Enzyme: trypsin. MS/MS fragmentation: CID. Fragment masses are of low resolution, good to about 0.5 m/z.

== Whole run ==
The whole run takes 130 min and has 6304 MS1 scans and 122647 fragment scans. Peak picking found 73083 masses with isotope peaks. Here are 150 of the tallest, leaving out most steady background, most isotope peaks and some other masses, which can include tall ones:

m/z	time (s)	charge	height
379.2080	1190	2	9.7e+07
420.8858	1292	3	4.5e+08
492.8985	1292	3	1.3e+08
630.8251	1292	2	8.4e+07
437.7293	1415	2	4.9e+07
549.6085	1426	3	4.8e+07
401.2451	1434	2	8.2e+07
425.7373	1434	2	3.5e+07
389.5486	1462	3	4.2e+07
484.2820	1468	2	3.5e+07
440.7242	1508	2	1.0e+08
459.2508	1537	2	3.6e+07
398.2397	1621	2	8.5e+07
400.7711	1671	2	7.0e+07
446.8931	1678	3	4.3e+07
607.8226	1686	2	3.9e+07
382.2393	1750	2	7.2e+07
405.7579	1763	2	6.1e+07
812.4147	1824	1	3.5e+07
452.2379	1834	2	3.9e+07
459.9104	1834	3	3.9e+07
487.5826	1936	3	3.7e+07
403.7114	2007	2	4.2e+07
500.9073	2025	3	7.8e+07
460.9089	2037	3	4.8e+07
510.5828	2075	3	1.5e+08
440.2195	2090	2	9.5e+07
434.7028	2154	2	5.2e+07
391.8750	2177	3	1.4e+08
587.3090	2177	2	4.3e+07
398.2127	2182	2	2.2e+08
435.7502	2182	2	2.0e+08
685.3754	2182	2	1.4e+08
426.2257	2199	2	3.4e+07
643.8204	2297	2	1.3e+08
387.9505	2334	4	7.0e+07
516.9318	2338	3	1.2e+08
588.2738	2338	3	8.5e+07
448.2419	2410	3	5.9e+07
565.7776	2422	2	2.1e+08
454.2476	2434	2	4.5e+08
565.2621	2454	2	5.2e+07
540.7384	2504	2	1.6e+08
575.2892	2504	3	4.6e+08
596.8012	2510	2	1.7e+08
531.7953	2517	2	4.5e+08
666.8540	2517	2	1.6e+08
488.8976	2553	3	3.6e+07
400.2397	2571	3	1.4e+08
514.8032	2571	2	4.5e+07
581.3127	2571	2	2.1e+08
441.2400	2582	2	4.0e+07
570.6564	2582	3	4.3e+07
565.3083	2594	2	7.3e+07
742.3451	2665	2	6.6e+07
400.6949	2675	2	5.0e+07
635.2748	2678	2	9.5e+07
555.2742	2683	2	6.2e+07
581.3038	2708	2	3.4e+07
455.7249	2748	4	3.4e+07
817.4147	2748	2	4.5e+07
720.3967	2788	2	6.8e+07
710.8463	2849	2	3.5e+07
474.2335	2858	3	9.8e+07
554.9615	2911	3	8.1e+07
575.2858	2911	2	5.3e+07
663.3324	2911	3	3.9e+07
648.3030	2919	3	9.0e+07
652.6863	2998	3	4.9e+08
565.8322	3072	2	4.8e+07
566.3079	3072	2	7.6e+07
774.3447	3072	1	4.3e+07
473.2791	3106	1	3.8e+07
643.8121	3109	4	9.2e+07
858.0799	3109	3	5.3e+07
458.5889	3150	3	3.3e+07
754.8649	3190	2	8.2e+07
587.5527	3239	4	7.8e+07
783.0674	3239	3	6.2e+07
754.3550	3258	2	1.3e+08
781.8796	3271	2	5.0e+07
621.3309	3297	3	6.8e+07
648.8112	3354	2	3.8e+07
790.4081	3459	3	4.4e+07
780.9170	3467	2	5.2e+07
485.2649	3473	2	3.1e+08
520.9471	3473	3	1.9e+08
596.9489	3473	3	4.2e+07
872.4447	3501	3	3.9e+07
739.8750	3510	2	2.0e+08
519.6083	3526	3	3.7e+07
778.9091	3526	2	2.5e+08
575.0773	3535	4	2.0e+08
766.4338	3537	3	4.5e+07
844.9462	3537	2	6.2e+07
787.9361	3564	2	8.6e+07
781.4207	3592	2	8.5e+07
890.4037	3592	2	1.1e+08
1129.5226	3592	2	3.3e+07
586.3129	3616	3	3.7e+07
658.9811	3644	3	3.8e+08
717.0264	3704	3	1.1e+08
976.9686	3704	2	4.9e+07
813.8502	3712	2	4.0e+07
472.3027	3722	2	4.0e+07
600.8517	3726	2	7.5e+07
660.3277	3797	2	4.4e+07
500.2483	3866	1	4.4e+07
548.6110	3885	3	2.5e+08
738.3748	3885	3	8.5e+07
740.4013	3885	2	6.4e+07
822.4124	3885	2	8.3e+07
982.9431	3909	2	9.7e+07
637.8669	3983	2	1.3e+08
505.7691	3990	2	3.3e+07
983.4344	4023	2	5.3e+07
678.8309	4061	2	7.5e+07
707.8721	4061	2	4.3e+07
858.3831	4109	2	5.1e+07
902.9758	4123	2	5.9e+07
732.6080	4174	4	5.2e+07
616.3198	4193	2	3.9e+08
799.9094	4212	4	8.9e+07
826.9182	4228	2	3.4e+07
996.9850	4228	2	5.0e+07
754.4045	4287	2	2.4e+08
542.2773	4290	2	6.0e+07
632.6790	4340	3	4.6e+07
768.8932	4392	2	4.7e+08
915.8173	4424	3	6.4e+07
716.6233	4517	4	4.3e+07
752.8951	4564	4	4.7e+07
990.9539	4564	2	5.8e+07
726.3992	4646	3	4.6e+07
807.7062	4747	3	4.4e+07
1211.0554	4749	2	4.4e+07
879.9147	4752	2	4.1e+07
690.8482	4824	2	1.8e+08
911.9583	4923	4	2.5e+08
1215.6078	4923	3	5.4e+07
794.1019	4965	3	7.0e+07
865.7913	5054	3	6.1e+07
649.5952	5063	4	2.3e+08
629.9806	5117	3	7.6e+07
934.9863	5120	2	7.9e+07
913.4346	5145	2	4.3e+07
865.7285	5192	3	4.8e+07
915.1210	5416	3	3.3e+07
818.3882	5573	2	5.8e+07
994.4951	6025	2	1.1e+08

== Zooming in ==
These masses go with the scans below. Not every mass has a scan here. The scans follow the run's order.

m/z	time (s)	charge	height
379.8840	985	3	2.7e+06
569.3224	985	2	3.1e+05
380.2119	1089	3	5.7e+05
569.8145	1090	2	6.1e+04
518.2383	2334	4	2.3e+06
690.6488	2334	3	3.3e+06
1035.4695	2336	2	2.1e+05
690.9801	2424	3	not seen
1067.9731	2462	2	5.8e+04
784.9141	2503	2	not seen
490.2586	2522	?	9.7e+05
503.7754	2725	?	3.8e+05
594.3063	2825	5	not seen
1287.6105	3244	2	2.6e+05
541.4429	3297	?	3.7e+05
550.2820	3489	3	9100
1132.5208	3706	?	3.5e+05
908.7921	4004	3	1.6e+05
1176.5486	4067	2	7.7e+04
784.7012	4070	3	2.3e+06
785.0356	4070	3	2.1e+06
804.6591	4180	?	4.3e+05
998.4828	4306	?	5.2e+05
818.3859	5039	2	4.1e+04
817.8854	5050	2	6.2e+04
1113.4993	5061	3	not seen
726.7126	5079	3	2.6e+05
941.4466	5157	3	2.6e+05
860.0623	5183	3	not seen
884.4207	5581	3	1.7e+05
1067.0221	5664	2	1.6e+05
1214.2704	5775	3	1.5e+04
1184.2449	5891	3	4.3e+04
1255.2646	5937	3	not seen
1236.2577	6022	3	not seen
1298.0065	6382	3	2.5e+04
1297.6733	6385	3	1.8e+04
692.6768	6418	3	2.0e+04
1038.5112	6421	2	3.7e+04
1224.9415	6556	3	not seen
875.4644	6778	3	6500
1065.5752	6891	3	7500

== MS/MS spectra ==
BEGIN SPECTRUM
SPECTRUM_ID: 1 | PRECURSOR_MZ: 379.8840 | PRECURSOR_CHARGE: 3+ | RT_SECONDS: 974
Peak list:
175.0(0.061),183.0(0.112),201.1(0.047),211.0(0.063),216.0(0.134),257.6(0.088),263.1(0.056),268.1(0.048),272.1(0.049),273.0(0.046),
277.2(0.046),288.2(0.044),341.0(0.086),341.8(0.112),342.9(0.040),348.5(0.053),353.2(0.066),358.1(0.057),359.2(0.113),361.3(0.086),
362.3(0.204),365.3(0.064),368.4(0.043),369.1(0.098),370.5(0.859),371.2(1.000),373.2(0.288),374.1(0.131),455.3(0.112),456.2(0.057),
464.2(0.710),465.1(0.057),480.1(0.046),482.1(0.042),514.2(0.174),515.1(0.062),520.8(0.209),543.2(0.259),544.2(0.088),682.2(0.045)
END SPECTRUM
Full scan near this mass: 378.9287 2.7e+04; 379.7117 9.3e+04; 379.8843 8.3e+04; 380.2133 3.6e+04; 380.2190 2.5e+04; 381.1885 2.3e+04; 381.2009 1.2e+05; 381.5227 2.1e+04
Fragment ions:
y1	175.0
y4	514.2
y4 2+	257.6
y6	682.2
y6 2+	341.8
y9 2+	464.2
y10 2+	520.8
b2	211.0
b6 2+	277.2
b8 2+	361.3
b10 2+	482.1
y9-H2O 2+	455.3
a2	183.0
y4 M+1	515.1
Proposed peptide: PLSGTPAPNKR (very high, 98%)

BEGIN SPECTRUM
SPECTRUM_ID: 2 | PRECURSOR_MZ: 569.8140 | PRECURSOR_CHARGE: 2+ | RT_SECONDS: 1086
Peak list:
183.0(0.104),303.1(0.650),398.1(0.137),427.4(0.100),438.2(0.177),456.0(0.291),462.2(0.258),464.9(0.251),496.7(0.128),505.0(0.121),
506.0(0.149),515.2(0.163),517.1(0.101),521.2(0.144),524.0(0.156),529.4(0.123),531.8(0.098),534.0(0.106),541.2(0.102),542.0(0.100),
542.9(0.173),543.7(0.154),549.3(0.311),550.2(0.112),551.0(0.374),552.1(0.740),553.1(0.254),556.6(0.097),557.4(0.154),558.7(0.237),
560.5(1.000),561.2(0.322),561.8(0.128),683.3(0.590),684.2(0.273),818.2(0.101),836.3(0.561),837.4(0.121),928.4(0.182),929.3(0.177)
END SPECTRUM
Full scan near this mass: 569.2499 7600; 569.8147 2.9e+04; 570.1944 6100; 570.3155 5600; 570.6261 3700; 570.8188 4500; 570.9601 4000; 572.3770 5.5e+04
Fragment ions:
y2	303.1
y4	515.2
y6	683.3
y9	928.4
y10 2+	521.2
b9	836.3
b5-H2O	438.2
b9-H2O	818.2
a2	183.0
precursor-H2O 2+	560.5
y6 M+1	684.2
b9 M+1	837.4
Proposed peptide: PLSGTPAPN[Deamidated]KR (very high, 99%)

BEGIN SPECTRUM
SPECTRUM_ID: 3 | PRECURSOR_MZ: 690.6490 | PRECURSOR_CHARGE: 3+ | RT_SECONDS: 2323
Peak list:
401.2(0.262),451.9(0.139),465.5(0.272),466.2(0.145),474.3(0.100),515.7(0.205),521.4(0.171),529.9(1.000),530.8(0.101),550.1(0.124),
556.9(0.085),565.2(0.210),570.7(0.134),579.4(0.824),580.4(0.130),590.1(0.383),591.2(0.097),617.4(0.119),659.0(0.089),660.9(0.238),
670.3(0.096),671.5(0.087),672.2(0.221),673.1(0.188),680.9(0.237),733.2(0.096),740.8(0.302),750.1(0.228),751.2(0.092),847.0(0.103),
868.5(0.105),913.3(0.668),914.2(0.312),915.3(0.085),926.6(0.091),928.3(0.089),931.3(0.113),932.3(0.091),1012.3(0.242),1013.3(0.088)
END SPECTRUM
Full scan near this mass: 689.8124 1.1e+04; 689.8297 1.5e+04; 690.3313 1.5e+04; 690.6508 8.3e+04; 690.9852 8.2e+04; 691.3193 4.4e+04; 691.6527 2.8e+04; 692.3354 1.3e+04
Fragment ions:
y5	590.1
y6	750.1
y7	913.3
y8	1012.3
b4	550.1
b6 2+	401.2
b8 2+	529.9
b9 2+	579.4
b10 2+	660.9
b11 2+	740.8
b13 2+	847.0
y5 M+1	591.2
y6 M+1	751.2
y7 M+1	914.2
y8 M+1	1013.3
Proposed peptide: RFVFHNEQVYC[Carbamidomethyl]PDC[Carbamidomethyl]AK (very high, 99%)

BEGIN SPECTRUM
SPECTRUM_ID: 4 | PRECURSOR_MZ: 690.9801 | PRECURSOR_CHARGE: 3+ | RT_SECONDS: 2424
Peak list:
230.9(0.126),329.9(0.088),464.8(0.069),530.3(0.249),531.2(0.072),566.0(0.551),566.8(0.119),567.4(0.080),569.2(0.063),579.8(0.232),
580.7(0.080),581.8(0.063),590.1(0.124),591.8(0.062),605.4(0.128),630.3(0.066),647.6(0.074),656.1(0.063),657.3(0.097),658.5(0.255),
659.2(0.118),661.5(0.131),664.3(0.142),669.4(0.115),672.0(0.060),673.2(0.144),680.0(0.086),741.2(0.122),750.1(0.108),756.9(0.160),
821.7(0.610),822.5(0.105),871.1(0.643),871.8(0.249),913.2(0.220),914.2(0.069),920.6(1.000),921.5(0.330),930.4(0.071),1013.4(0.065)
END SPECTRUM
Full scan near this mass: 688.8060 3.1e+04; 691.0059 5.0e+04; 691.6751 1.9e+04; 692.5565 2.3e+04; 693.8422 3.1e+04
Fragment ions:
y5	590.1
y6	750.1
y7	913.2
b7	930.4
b8 2+	530.3
b9 2+	579.8
b10 2+	661.5
b11 2+	741.2
a5	659.2
y7 M+1	914.2
Proposed peptide: RFVFHNEQ[Deamidated]VYC[Carbamidomethyl]PDC[Carbamidomethyl]AK (low, 50%) or RFVFHN[Deamidated]EQVYC[Carbamidomethyl]PDC[Carbamidomethyl]AK (very low, 20%) or another sequence or form (very low, 30%)
The fragments leave the site open.

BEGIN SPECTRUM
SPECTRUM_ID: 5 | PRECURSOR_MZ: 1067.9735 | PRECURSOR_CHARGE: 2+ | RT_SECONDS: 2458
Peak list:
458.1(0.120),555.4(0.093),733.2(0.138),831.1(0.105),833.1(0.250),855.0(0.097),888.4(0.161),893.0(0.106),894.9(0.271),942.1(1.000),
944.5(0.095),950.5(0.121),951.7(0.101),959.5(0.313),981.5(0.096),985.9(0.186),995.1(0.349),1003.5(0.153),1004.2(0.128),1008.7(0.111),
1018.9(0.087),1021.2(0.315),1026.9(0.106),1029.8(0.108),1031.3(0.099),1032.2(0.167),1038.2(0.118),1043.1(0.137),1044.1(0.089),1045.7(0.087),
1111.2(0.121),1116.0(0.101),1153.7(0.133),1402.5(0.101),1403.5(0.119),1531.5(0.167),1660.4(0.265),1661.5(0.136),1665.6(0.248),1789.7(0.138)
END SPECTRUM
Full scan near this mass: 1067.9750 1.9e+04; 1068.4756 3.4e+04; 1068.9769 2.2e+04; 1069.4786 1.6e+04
Fragment ions:
y6	733.2
y13 2+	833.1
y15 2+	942.1
b11	1402.5
b12	1531.5
b13	1660.4
b14 2+	894.9
b15 2+	959.5
b16 2+	995.1
y4-NH3	458.1
b13 M+1	1661.5
Proposed peptide: HDCDLLREQYEEEQEAK (very high, 99%)

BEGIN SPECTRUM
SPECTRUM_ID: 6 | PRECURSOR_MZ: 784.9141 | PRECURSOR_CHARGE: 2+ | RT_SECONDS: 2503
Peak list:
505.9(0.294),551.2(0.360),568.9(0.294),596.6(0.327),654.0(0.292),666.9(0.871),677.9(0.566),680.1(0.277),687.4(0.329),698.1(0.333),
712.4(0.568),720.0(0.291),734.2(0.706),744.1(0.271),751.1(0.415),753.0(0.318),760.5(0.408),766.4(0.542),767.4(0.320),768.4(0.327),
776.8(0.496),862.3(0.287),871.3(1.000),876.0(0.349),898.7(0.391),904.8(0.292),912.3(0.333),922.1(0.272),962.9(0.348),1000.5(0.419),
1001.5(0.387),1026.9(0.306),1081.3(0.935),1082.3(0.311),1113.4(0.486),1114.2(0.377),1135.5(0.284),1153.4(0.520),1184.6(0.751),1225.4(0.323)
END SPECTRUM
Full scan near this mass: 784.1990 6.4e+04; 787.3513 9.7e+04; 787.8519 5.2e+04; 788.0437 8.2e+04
Fragment ions:
y7	687.4
y9	871.3
y10	1000.5
y11	1113.4
y12	1184.6
y15 2+	734.2
b6	568.9
b7	698.1
b12	1153.4
b6-H2O	551.2
b7-H2O	680.1
b12-H2O	1135.5
y11 M+1	1114.2
Proposed peptide: TPGEALESPATVAPTK (high, 90%)

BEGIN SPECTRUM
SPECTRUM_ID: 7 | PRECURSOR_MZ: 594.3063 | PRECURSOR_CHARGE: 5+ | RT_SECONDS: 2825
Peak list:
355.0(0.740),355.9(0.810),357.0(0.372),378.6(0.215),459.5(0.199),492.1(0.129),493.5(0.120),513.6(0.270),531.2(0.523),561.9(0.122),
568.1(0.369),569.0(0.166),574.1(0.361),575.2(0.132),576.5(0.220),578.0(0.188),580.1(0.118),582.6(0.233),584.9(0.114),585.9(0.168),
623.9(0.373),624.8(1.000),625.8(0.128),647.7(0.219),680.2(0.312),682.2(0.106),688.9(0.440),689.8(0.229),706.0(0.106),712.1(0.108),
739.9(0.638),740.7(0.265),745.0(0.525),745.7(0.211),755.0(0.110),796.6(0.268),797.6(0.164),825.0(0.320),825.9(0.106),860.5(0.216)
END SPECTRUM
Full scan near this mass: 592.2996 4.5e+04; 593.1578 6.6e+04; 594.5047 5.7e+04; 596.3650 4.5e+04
Fragment ions:
y5	576.5
y13 2+	745.0
b13 2+	739.9
b14 2+	796.6
b15 3+ or y15 3+	574.1
b11 2+ or y11 2+	624.8
Proposed peptide: KALQEAHQQTLDDLQAEEDKVNTLTK selected as M+1 (high, 85%) or another sequence or form (very low, 15%)

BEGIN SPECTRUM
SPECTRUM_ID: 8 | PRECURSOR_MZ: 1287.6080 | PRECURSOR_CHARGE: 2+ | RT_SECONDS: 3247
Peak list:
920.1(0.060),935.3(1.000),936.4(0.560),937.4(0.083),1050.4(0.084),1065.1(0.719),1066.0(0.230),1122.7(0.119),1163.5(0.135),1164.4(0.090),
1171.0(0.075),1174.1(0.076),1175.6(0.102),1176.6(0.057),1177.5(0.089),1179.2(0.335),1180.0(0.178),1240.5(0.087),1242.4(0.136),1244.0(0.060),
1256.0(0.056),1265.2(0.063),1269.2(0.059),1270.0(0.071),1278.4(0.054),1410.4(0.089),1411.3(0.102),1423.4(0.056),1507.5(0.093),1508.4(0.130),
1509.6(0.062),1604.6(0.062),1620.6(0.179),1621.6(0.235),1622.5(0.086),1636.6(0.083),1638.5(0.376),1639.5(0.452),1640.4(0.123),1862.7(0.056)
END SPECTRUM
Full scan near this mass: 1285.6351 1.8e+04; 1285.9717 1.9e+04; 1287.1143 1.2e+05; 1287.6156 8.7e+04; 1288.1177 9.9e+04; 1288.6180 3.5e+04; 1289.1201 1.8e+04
Fragment ions:
y8	935.3
y9	1050.4
y10	1163.5
y14	1507.5
y17	1862.7
y19 2+	1065.1
y20 2+	1122.7
y21 2+	1179.2
b13	1410.4
b15	1638.5
b8-H2O	920.1
b15-H2O	1620.6
b15-NH3	1621.6
y8 M+1	936.4
y10 M+1	1164.4
b15-NH3 M+1	1622.5
b15 M+1	1639.5
Proposed peptide: TDLN[Deamidated]HENLKGGDDLDPNYVLSSR selected as M+1 (moderate, 80%) or TDLNHEN[Deamidated]LKGGDDLDPNYVLSSR selected as M+1 (very low, 10%)

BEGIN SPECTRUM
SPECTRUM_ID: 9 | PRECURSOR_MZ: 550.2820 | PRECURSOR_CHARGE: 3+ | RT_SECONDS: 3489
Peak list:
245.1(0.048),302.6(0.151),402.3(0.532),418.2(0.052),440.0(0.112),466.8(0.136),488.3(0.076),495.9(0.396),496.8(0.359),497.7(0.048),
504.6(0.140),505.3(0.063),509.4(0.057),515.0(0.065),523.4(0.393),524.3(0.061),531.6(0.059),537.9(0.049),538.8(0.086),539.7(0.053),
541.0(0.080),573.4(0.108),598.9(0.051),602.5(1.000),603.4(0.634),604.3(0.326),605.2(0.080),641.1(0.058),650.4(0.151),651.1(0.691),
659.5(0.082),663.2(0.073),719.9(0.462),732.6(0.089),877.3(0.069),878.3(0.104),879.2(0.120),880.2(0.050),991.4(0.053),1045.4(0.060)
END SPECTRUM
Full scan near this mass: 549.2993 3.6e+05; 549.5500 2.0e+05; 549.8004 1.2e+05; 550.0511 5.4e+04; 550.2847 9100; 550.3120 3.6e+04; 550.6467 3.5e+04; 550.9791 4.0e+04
Fragment ions: nothing assigned
Proposed peptide: no confident match

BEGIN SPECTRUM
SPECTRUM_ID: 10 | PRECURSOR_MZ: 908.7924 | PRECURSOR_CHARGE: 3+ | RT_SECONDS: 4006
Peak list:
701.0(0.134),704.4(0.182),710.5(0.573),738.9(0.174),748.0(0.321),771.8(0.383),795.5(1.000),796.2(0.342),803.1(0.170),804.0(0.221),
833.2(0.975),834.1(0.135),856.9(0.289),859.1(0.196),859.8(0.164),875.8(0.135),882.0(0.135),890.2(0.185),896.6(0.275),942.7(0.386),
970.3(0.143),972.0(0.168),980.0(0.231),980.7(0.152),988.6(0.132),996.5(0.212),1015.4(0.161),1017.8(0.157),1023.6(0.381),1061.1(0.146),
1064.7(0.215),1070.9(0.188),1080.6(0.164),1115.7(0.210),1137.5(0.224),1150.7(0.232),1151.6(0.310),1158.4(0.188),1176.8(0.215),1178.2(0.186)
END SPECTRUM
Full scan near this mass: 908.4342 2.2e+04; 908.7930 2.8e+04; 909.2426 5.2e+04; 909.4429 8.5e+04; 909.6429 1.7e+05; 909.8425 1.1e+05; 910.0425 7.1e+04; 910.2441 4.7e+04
Fragment ions: nothing assigned
Proposed peptide: no peptide assigned

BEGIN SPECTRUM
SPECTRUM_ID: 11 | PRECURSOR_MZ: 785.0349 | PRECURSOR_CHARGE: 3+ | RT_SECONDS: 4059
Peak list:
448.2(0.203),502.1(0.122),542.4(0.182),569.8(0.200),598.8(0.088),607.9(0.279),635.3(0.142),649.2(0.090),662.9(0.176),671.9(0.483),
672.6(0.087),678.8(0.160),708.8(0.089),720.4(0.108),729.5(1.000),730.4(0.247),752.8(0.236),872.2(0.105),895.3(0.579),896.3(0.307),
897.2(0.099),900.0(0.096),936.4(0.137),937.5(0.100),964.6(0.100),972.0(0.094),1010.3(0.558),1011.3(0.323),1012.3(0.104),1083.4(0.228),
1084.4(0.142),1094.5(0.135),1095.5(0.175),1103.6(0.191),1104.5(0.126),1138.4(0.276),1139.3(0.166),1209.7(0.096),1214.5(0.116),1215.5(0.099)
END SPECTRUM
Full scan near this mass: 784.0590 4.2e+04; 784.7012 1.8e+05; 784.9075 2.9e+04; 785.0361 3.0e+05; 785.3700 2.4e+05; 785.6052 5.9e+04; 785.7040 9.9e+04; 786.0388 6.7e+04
Fragment ions:
y7	895.3
y7 2+	448.2
y8	1010.3
y9	1138.4
y9 2+	569.8
y10 2+	635.3
y11 2+	708.8
b6	649.2
b9	936.4
b10	1083.4
b10 2+	542.4
b11	1214.5
b11 2+	607.9
b12 2+	671.9
b13 2+	729.5
b16 2+	900.0
b17 2+	964.6
b19 2+	1103.6
b11-H2O 2+	598.8
b12-H2O 2+	662.9
b13-H2O 2+	720.4
b19-H2O 2+	1094.5
y7 M+1	896.3
b9 M+1	937.5
y8 M+1	1011.3
b10 M+1	1084.4
y9 M+1	1139.3
b11 M+1	1215.5
Proposed peptide: ILAHLTGTEFMQDPDEEFMK selected as M+1 (high, 90%)

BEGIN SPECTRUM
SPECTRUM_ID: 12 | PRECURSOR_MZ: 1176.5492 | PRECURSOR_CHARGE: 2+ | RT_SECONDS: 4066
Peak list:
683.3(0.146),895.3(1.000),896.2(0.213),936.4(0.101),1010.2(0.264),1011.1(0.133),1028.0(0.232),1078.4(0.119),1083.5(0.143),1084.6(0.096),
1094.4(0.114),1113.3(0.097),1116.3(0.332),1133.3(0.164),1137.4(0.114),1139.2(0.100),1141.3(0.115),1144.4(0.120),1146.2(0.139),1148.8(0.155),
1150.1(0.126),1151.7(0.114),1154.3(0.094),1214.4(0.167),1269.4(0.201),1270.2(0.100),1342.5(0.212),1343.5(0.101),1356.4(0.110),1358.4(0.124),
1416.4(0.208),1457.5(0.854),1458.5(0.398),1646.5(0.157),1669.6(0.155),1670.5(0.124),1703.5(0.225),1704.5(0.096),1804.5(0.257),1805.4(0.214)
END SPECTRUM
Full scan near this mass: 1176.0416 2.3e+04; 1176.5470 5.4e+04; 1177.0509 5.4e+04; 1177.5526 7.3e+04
Fragment ions:
y5	683.3
y7	895.3
y8	1010.2
y10	1269.4
y11	1416.4
y13	1646.5
y14	1703.5
y15	1804.5
y17 2+	1028.0
b9	936.4
b10	1083.5
b11	1214.4
b12	1342.5
b13	1457.5
b15	1669.6
y7 M+1	896.2
y8 M+1	1011.1
b10 M+1	1084.6
y10 M+1	1270.2
b12 M+1	1343.5
b13 M+1	1458.5
b15 M+1	1670.5
y14 M+1	1704.5
y15 M+1	1805.4
Proposed peptide: ILAHLTGTEFMQDPDEEFMK (very high, 99%)

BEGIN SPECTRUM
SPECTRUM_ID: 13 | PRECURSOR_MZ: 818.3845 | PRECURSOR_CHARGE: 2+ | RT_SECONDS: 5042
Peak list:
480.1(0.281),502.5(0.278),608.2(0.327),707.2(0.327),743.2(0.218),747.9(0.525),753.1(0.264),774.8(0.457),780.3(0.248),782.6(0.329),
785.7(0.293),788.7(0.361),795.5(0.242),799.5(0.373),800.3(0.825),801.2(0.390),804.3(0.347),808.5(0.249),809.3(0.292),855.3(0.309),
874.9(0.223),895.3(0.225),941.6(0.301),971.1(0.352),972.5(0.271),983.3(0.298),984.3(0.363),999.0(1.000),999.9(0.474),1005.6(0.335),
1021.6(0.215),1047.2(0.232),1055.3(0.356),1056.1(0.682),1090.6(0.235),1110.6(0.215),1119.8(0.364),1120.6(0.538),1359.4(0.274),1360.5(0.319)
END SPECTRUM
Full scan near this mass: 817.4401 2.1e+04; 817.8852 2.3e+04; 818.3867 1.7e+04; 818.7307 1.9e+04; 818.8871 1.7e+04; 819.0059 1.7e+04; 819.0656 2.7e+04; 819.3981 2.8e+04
Fragment ions:
y3	480.1
y4	608.2
y5	707.2
y7	983.3
y10	1359.4
precursor-H2O 2+	808.5
Proposed peptide: FQDNFEFVQWFK selected as M+1 (very low, 25%) or another sequence or form (moderate, 75%)

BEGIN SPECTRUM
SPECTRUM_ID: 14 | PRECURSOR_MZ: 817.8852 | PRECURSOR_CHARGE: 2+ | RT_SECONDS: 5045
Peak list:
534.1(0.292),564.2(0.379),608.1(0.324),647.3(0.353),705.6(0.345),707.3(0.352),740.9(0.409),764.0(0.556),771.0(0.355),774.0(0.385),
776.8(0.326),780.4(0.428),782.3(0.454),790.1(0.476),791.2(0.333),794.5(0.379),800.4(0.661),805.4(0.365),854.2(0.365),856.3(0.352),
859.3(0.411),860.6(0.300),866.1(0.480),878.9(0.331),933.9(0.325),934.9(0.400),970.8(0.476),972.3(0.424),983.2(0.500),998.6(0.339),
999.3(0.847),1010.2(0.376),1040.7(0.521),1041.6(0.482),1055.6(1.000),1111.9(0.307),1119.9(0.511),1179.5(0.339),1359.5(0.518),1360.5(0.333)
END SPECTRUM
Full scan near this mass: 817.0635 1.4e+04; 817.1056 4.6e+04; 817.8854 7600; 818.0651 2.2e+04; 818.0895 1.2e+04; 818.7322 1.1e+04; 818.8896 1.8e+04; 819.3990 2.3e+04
Fragment ions:
y4	608.1
y5	707.3
y6	854.2
y7	983.2
y10	1359.5
y10 M+1	1360.5
Proposed peptide: FQDNFEFVQWFK (high, 90%)

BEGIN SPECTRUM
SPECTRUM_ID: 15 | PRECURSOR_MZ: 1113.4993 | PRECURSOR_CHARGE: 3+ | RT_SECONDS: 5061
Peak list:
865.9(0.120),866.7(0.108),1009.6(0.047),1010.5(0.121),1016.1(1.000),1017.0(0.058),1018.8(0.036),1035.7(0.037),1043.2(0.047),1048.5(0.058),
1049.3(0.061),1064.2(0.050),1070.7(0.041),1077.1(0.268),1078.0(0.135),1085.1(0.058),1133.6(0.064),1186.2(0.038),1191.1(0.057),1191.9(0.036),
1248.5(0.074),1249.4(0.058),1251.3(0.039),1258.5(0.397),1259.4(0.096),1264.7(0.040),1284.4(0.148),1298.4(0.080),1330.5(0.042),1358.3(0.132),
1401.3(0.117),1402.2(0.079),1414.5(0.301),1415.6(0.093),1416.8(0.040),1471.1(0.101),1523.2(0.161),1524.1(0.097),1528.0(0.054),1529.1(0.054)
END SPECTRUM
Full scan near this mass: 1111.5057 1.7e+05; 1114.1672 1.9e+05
Fragment ions:
y9	1009.6
y18 2+	1048.5
y19 2+	1077.1
y20 2+	1133.6
y21 2+	1191.1
y22 2+	1248.5
y23 2+	1284.4
y25 2+	1401.3
y27 2+	1523.2
y27 3+	1016.1
b22 2+	1264.7
Proposed peptide: YEPFSFADDIGSNNC[Carbamidomethyl]GYYDLQAVLTHQGR selected as M+1 (high, 90%)

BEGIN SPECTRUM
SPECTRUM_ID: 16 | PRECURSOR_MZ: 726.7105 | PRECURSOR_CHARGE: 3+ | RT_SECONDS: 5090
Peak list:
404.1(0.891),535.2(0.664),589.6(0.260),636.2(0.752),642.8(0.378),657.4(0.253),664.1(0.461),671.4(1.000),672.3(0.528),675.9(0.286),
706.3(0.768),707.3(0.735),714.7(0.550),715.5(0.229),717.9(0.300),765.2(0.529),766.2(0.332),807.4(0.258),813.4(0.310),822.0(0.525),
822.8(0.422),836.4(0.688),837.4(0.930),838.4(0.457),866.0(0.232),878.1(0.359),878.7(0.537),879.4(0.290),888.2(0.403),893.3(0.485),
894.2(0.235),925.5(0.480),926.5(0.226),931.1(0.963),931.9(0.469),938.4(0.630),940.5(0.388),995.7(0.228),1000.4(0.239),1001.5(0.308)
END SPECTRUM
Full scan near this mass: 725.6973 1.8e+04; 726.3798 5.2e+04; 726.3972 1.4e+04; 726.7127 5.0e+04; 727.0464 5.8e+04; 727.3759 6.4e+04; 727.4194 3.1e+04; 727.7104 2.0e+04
Fragment ions:
y3	404.1
y4	535.2
y5	636.2
y6	765.2
y7	836.4
y8	893.3
y11 2+	589.6
y12 2+	671.4
b8	837.4
b9	1000.4
b16 2+	822.8
b18 2+	938.4
b7-H2O	706.3
b16-H2O 2+	813.4
b17-H2O 2+ or b17-NH3 2+	879.4
y6 M+1	766.2
b8 M+1	838.4
y8 M+1	894.2
Proposed peptide: IGQ[Deamidated]PTLLLYVDAGAETMTQR (moderate, 70%) or another sequence or form (very low, 30%)

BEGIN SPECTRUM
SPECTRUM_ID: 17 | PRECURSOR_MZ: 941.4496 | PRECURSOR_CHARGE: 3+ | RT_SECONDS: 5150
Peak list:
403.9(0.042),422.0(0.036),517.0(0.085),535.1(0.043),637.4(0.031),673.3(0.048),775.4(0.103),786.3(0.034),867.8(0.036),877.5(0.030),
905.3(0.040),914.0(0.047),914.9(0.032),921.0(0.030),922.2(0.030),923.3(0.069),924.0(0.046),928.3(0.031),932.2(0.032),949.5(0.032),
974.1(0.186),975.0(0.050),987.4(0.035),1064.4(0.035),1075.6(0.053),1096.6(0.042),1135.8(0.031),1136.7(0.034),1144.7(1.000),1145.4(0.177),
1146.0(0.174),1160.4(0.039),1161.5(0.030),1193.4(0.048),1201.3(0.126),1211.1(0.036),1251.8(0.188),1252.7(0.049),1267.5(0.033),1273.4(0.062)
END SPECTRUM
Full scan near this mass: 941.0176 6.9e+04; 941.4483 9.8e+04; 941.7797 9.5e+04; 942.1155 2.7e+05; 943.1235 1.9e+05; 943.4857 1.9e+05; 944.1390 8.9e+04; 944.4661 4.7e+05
Fragment ions:
y6	673.3
y7	786.3
y8	949.5
y9	1064.4
y10	1193.4
y13 2+	775.4
y16 2+	974.1
y19 2+	1144.7
y20 2+	1201.3
y21 2+	1251.8
b3	422.0
b4	535.1
b9	1160.4
b10	1273.4
b17 2+	1075.6
b20 2+	1211.1
b21 2+	1267.5
b4-H2O	517.0
b8-NH3	987.4
b15-H2O 2+	928.3
b19-H2O 2+	1145.4
b9 M+1	1161.5
Proposed peptide: C[Carbamidomethyl]C[Carbamidomethyl]TLPEDQRLPC[Carbamidomethyl]VEDYLSAILNR (very high, 99%)

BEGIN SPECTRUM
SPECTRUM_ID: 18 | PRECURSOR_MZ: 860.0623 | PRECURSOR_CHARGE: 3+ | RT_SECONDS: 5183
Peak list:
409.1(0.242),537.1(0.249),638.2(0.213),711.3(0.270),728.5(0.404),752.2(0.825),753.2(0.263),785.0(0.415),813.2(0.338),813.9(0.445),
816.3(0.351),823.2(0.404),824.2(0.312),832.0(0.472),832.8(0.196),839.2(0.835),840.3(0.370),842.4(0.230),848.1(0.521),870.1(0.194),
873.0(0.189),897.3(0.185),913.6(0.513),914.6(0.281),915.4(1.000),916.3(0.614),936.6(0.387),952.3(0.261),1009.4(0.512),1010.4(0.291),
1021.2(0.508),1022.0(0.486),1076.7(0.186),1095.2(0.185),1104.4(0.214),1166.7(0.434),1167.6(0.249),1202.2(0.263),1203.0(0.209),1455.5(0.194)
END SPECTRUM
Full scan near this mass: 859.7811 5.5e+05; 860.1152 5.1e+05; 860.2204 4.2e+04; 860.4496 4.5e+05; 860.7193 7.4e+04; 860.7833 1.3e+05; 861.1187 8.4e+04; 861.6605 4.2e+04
Fragment ions:
y16 2+	785.0
y17 2+	813.2
y18 2+	842.4
b12	839.2
b12 M+1	840.3
Proposed peptide: HSSGGGGGGAGGGGGSMGGGGSGFISGRRSR (high, 90%)

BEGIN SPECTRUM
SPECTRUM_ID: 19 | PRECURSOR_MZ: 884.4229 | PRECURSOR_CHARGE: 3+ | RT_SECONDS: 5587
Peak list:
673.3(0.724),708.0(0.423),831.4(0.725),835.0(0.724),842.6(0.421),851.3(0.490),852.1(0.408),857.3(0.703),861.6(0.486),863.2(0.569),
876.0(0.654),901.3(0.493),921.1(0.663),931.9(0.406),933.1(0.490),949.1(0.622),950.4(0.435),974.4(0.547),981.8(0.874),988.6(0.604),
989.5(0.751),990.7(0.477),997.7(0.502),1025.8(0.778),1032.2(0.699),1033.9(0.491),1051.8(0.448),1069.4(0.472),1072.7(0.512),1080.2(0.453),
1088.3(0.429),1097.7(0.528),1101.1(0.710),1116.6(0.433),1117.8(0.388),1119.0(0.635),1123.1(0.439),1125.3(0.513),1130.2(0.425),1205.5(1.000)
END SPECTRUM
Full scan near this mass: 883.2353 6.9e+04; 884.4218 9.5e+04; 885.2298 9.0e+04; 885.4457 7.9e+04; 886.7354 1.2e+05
Fragment ions: nothing assigned
Proposed peptide: no confident match

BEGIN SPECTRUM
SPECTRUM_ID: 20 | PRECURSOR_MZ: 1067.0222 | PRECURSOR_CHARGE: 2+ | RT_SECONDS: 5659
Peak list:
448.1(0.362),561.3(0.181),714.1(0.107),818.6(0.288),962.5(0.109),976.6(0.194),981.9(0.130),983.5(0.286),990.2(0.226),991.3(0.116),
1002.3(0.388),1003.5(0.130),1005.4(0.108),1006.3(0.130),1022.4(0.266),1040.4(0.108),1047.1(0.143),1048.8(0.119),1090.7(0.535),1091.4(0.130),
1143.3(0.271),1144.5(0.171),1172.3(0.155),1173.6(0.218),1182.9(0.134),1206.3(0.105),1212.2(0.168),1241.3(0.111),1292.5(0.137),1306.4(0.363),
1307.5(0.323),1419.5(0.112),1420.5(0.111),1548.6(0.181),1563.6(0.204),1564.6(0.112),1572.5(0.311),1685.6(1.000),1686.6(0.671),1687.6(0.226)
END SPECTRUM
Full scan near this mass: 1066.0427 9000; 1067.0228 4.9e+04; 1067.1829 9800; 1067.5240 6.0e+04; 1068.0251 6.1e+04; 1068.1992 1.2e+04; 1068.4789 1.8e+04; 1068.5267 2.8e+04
Fragment ions:
y4	448.1
y5	561.3
y8	983.5
y9	1143.3
y10	1306.4
y11	1419.5
y12	1548.6
b7	714.1
b9	990.2
b13	1572.5
b14	1685.6
y17-H2O 2+	1022.4
b9 M+1	991.3
y9 M+1	1144.5
y10 M+1	1307.5
y11 M+1	1420.5
b14 M+1	1686.6
Proposed peptide: ALADDVELYC[Carbamidomethyl]FQFLPFGK (high, 90%)

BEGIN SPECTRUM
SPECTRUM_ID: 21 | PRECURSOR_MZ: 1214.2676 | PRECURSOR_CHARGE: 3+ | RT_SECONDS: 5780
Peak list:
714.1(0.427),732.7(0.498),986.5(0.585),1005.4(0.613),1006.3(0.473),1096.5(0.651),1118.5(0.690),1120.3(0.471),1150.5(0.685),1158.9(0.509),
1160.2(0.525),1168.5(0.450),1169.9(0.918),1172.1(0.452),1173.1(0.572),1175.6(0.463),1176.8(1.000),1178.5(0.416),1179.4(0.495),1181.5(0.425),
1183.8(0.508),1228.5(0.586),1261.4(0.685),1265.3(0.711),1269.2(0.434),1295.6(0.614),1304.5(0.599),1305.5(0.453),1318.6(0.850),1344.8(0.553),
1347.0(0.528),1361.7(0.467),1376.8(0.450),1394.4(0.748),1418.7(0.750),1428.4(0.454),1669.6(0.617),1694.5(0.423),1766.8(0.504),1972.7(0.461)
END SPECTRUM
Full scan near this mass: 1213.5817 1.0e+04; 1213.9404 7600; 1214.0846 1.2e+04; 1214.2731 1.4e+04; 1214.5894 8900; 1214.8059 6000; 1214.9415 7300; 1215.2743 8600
Fragment ions:
y9	1005.4
y10	1118.5
y12	1304.5
y18 2+	986.5
b19 2+	1168.5
b21 2+	1261.4
b22 2+	1318.6
b23 2+	1361.7
b24 2+	1418.7
y9 M+1	1006.3
y12 M+1	1305.5
Proposed peptide: FVQIC[Carbamidomethyl]KEEDFMQLSPQELISVISNDSLNVEK selected as M+1 (moderate, 80%) or another sequence or form (very low, 20%)

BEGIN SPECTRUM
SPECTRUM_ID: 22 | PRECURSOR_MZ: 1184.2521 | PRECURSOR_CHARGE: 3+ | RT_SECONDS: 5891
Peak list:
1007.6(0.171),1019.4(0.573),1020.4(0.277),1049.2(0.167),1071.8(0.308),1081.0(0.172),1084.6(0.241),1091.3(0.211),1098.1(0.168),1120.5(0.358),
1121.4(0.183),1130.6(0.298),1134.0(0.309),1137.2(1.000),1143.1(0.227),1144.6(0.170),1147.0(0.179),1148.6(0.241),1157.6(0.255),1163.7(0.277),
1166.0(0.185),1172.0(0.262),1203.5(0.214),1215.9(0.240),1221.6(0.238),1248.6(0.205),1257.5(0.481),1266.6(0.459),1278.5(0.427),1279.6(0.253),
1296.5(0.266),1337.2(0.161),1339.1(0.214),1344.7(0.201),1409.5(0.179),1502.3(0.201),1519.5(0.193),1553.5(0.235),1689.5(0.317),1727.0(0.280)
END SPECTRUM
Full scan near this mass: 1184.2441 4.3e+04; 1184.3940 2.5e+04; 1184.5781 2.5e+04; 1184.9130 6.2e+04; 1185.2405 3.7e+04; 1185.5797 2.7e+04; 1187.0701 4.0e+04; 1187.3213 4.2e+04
Fragment ions:
y8	1019.4
y9	1120.5
y10	1221.6
y11	1278.5
y12	1409.5
y20 2+	1163.7
b19 2+	1071.8
b20 2+	1137.2
b22 2+	1215.9
b23 2+	1266.6
b28 2+	1553.5
y10-H2O	1203.5
b23-H2O 2+	1257.5
y8 M+1	1020.4
y9 M+1	1121.4
y11 M+1	1279.6
Proposed peptide: ELEPVEVVKDSDVELECEVMGTTPFEVTWLK (high, 90%)

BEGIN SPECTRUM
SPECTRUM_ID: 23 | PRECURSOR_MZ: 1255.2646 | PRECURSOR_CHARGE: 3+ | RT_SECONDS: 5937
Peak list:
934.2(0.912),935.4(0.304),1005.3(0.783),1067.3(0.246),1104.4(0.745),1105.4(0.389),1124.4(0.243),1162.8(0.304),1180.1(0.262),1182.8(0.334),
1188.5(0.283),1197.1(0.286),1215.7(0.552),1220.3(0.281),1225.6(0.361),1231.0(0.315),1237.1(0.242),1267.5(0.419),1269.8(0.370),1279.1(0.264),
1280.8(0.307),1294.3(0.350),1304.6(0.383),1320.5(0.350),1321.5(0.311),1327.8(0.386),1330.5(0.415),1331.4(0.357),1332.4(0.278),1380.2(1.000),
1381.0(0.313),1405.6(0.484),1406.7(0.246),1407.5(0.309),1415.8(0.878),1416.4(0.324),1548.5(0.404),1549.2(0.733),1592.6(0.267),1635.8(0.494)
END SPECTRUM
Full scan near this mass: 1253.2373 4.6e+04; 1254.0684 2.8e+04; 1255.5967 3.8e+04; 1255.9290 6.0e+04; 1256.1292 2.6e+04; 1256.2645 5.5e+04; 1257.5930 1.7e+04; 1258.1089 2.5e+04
Fragment ions:
y8	934.2
y9	1005.3
y10	1104.4
y13	1405.6
y19 2+	1067.3
y20 2+	1124.4
y21 2+	1188.5
y22 2+	1269.8
y24 2+	1407.5
y26 2+	1549.2
y27 2+	1592.6
y28 2+	1635.8
b20 2+	1180.1
b21 2+	1215.7
b22 2+	1280.8
b23 2+	1330.5
b24 2+	1380.2
b25 2+	1415.8
y8 M+1	935.4
y10 M+1	1105.4
y13 M+1	1406.7
Proposed peptide: DSYGASSPWC[Carbamidomethyl]DYQLRPNFTIAMVVAPELFTAEK (high, 90%)

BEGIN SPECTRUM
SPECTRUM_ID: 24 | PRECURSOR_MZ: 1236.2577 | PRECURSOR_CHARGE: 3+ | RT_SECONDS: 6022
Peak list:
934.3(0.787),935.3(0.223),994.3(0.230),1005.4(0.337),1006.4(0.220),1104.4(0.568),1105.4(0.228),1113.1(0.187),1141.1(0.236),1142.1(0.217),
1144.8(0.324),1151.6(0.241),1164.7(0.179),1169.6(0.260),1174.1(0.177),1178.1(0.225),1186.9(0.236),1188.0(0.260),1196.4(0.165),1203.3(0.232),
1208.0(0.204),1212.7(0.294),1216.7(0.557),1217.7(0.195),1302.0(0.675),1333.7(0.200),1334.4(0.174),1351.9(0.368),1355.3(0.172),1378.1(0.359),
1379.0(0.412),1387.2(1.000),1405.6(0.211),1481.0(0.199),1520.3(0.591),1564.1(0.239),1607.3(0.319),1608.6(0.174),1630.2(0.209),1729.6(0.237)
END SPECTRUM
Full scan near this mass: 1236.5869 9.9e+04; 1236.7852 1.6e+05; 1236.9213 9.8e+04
Relative to scan 23, this peptide measures about 57.02 Da lighter. Shared peaks include scan 23's y8, y9, y10, y13 and y21 2+. Shifted by that mass, divided by the ion's charge: scan 23's b20 2+ to 1151.6, b21 2+ to 1186.9, b23 2+ to 1302.0, b24 2+ to 1351.9, b25 2+ to 1387.2.
Fragment ions:
y8	934.3
y9	1005.4
y10	1104.4
y11	1203.3
y12	1334.4
y13	1405.6
y21 2+	1188.0
y24 2+	1379.0
y26 2+	1520.3
y27 2+	1564.1
y28 2+	1607.3
b15	1729.6
b20 2+	1151.6
b21 2+	1186.9
b23 2+	1302.0
b24 2+	1351.9
b25 2+	1387.2
b29 2+	1630.2
b21-H2O 2+	1178.1
y8 M+1	935.3
y9 M+1	1006.4
y10 M+1	1105.4
Proposed peptide: DSYGASSPWCDYQLRPNFTIAMVVAPELFTAEK (high, 90%)

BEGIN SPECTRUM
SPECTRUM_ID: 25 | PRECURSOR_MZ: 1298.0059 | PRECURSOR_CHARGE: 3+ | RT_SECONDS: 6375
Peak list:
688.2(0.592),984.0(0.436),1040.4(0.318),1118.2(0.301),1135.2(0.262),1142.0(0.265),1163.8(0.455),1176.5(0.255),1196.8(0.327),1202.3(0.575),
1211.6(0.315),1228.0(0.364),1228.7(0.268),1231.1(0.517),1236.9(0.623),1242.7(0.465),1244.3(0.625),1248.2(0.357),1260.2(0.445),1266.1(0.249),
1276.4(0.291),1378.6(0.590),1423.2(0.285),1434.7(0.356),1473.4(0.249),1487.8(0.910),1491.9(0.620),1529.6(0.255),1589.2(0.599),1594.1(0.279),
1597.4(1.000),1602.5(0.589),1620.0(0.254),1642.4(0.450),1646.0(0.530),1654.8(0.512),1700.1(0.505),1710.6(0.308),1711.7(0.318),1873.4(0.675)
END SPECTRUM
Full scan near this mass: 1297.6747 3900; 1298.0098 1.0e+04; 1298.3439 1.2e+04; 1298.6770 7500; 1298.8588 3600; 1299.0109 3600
Fragment ions:
y6	688.2
y23 2+	1260.2
y26 2+	1434.7
y29 2+	1597.4
y30 2+	1654.8
b15	1529.6
b35 2+	1873.4
b24-NH3 2+	1266.1
b27-NH3 2+	1423.2
b30-H2O 2+	1594.1
Proposed peptide: SLGNVIDPLDVIHGVSLQGLYDQLLNSN[Deamidated]LDPSEVEK (low, 45%) or SLGNVIDPLDVIHGVSLQGLYDQLLN[Deamidated]SNLDPSEVEK (very low, 15%) or SLGNVIDPLDVIHGVSLQGLYDQ[Deamidated]LLNSNLDPSEVEK (very low, 10%) or SLGNVIDPLDVIHGVSLQ[Deamidated]GLYDQLLNSNLDPSEVEK (very low, 5%) or another sequence or form (very low, 25%)
The fragments leave the site open.

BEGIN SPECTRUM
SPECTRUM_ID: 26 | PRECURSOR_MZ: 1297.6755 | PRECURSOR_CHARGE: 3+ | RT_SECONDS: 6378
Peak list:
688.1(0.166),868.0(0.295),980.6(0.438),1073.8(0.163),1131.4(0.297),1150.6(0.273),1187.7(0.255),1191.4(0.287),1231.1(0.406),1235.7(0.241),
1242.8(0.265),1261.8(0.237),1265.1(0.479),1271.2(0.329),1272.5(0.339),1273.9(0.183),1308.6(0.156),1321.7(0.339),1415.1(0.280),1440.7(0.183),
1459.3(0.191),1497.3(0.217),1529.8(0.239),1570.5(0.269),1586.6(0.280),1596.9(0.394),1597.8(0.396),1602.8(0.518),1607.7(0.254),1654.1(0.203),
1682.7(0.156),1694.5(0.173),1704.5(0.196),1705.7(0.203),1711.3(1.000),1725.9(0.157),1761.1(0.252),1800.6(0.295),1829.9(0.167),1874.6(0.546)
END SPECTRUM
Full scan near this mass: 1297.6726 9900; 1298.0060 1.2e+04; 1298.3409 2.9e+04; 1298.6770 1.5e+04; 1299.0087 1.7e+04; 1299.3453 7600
Fragment ions:
y29 2+	1596.9
y30 2+	1654.1
y31 2+	1711.3
b15	1529.8
b24 2+	1273.9
b30 2+	1602.8
b32 2+	1694.5
y13-NH3	1440.7
y15-H2O	1682.7
b24-H2O 2+	1265.1
b25-H2O 2+	1321.7
y22 2+ or y34 3+	1231.1
Proposed peptide: SLGNVIDPLDVIHGVSLQGLYDQLLNSNLDPSEVEK (low, 60%) or another sequence or form (low, 40%)

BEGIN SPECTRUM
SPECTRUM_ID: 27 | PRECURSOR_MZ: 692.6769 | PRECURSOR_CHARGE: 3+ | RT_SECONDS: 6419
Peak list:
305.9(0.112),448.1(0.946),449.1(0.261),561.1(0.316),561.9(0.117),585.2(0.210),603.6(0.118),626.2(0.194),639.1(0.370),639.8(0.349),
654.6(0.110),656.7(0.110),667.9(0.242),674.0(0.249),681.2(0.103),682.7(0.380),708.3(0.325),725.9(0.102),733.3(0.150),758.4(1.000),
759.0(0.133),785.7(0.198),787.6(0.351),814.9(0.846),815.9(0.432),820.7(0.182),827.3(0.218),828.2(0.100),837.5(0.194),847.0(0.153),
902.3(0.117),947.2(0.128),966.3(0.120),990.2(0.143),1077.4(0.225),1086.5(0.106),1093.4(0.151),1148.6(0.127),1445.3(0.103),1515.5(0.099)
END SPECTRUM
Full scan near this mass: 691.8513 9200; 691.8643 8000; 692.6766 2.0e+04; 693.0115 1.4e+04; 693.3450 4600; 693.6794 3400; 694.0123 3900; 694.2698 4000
Compared with scan 20, this peptide measures about 57.02 Da lighter. The peaks in common include that scan's y4 and y5. Shifted by that mass: scan 20's b13 to 1515.5, y9 to 1086.5.
Fragment ions:
y4	448.1
y5	561.1
y6	708.3
y9	1086.5
b6	585.2
b8	827.3
b10	1093.4
b13	1515.5
b13 2+	758.4
b14 2+	814.9
y8-NH3	966.3
y15-NH3 2+ or y15-H2O 2+	902.3
y4 M+1	449.1
b8 M+1	828.2
Proposed peptide: ALADDVELYCFQFLPFGK (high, 90%)

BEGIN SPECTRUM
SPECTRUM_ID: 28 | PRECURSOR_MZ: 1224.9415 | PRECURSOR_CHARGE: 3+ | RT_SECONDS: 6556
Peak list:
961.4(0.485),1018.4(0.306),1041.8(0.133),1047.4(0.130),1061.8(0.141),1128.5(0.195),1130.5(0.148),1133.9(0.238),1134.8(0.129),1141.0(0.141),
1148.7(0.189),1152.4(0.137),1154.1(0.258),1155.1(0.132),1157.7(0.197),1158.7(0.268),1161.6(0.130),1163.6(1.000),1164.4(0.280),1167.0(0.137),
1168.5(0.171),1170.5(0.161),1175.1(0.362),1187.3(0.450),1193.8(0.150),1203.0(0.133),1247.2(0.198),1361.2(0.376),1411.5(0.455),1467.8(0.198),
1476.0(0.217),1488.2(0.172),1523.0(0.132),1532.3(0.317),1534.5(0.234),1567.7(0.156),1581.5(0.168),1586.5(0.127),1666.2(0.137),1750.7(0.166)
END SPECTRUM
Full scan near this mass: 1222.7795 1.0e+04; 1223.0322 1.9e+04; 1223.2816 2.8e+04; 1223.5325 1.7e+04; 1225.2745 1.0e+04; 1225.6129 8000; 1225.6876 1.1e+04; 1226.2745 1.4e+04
Fragment ions:
y27 2+	1411.5
y28 2+	1476.0
y29 2+	1532.3
y34 3+	1163.6
y35 3+	1187.3
b24 2+	1203.0
b24-H2O 2+	1193.8
Proposed peptide: IAPVASALETTFDVVAAFSGVDLEGGTC[Carbamidomethyl]SHPLTPDK (low, 60%) or another sequence or form (low, 40%)

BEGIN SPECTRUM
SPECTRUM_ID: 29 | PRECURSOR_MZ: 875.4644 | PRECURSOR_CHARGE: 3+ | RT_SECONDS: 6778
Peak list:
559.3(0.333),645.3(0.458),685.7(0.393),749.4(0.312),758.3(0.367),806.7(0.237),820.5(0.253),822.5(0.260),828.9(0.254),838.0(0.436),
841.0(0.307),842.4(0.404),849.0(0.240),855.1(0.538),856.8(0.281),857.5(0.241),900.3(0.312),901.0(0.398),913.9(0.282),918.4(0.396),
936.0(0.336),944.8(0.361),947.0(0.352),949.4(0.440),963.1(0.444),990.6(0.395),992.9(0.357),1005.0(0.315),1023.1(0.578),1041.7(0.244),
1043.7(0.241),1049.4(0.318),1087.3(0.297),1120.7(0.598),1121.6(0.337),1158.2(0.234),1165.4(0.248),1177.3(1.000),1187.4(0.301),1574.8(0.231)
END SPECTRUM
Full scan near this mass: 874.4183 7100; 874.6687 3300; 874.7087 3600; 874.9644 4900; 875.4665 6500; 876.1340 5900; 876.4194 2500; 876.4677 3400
Fragment ions:
y5	645.3
y14 2+	841.0
b10	1187.4
b17 2+	990.6
b19 2+	1120.7
b20 2+	1177.3
b9-H2O	1041.7
y16 2+ or b16 2+	947.0
Proposed peptide: NLFDELVLDKDLFQCVSFIIPR (very low, 30%) or another sequence or form (moderate, 70%)

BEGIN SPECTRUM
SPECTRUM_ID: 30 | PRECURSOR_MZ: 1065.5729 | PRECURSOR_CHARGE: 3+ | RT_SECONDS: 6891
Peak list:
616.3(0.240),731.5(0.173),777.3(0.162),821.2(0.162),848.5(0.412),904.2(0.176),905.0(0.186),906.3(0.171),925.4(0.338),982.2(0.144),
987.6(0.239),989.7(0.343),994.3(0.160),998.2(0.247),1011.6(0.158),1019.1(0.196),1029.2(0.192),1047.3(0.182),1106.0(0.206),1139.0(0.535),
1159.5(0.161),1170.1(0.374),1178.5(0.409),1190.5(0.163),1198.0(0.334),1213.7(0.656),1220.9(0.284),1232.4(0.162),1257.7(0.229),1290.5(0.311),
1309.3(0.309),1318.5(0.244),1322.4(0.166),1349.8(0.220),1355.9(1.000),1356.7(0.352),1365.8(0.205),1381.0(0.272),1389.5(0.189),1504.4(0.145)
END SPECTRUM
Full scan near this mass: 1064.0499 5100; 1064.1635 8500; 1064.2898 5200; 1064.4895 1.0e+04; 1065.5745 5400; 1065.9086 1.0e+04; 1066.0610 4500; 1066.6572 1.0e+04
Fragment ions: nothing assigned
Proposed peptide: no reliable match

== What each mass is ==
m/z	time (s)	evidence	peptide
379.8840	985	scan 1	PLSGTPAPNKR
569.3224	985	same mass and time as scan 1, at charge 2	PLSGTPAPNKR
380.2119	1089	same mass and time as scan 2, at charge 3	PLSGTPAPN[Deamidated]KR
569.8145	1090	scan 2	PLSGTPAPN[Deamidated]KR
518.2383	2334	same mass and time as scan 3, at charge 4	RFVFHNEQVYC[Carbamidomethyl]PDC[Carbamidomethyl]AK
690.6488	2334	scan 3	RFVFHNEQVYC[Carbamidomethyl]PDC[Carbamidomethyl]AK
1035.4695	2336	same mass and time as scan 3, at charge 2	RFVFHNEQVYC[Carbamidomethyl]PDC[Carbamidomethyl]AK
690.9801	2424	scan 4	RFVFHNEQ[Deamidated]VYC[Carbamidomethyl]PDC[Carbamidomethyl]AK (only a guess)
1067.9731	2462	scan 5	HDCDLLREQYEEEQEAK
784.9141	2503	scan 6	TPGEALESPATVAPTK
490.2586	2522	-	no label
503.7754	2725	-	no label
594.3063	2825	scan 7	KALQEAHQQTLDDLQAEEDKVNTLTK selected as M+1
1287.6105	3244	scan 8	TDLN[Deamidated]HENLKGGDDLDPNYVLSSR selected as M+1 (uncertain)
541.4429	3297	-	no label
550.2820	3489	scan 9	no label
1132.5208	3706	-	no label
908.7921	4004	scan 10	no label
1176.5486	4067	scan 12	ILAHLTGTEFMQDPDEEFMK
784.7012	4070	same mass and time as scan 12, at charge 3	ILAHLTGTEFMQDPDEEFMK
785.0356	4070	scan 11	ILAHLTGTEFMQDPDEEFMK selected as M+1
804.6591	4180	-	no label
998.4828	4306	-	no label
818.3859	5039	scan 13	FQDNFEFVQWFK selected as M+1 (only a guess)
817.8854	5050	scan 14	FQDNFEFVQWFK
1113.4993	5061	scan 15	YEPFSFADDIGSNNC[Carbamidomethyl]GYYDLQAVLTHQGR selected as M+1
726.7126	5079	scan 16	IGQ[Deamidated]PTLLLYVDAGAETMTQR (uncertain)
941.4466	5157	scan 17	C[Carbamidomethyl]C[Carbamidomethyl]TLPEDQRLPC[Carbamidomethyl]VEDYLSAILNR
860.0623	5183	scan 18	HSSGGGGGGAGGGGGSMGGGGSGFISGRRSR
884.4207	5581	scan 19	no label
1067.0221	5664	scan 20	ALADDVELYC[Carbamidomethyl]FQFLPFGK
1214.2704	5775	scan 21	FVQIC[Carbamidomethyl]KEEDFMQLSPQELISVISNDSLNVEK selected as M+1 (uncertain)
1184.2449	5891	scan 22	ELEPVEVVKDSDVELECEVMGTTPFEVTWLK
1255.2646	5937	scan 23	DSYGASSPWC[Carbamidomethyl]DYQLRPNFTIAMVVAPELFTAEK
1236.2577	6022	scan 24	DSYGASSPWCDYQLRPNFTIAMVVAPELFTAEK
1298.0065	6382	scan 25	SLGNVIDPLDVIHGVSLQGLYDQLLNSN[Deamidated]LDPSEVEK (only a guess)
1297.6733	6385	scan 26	SLGNVIDPLDVIHGVSLQGLYDQLLNSNLDPSEVEK (uncertain)
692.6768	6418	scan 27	ALADDVELYCFQFLPFGK
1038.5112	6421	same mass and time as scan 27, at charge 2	ALADDVELYCFQFLPFGK
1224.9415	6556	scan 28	IAPVASALETTFDVVAAFSGVDLEGGTC[Carbamidomethyl]SHPLTPDK (uncertain)
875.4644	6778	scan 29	NLFDELVLDKDLFQCVSFIIPR (only a guess)
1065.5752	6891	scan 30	no label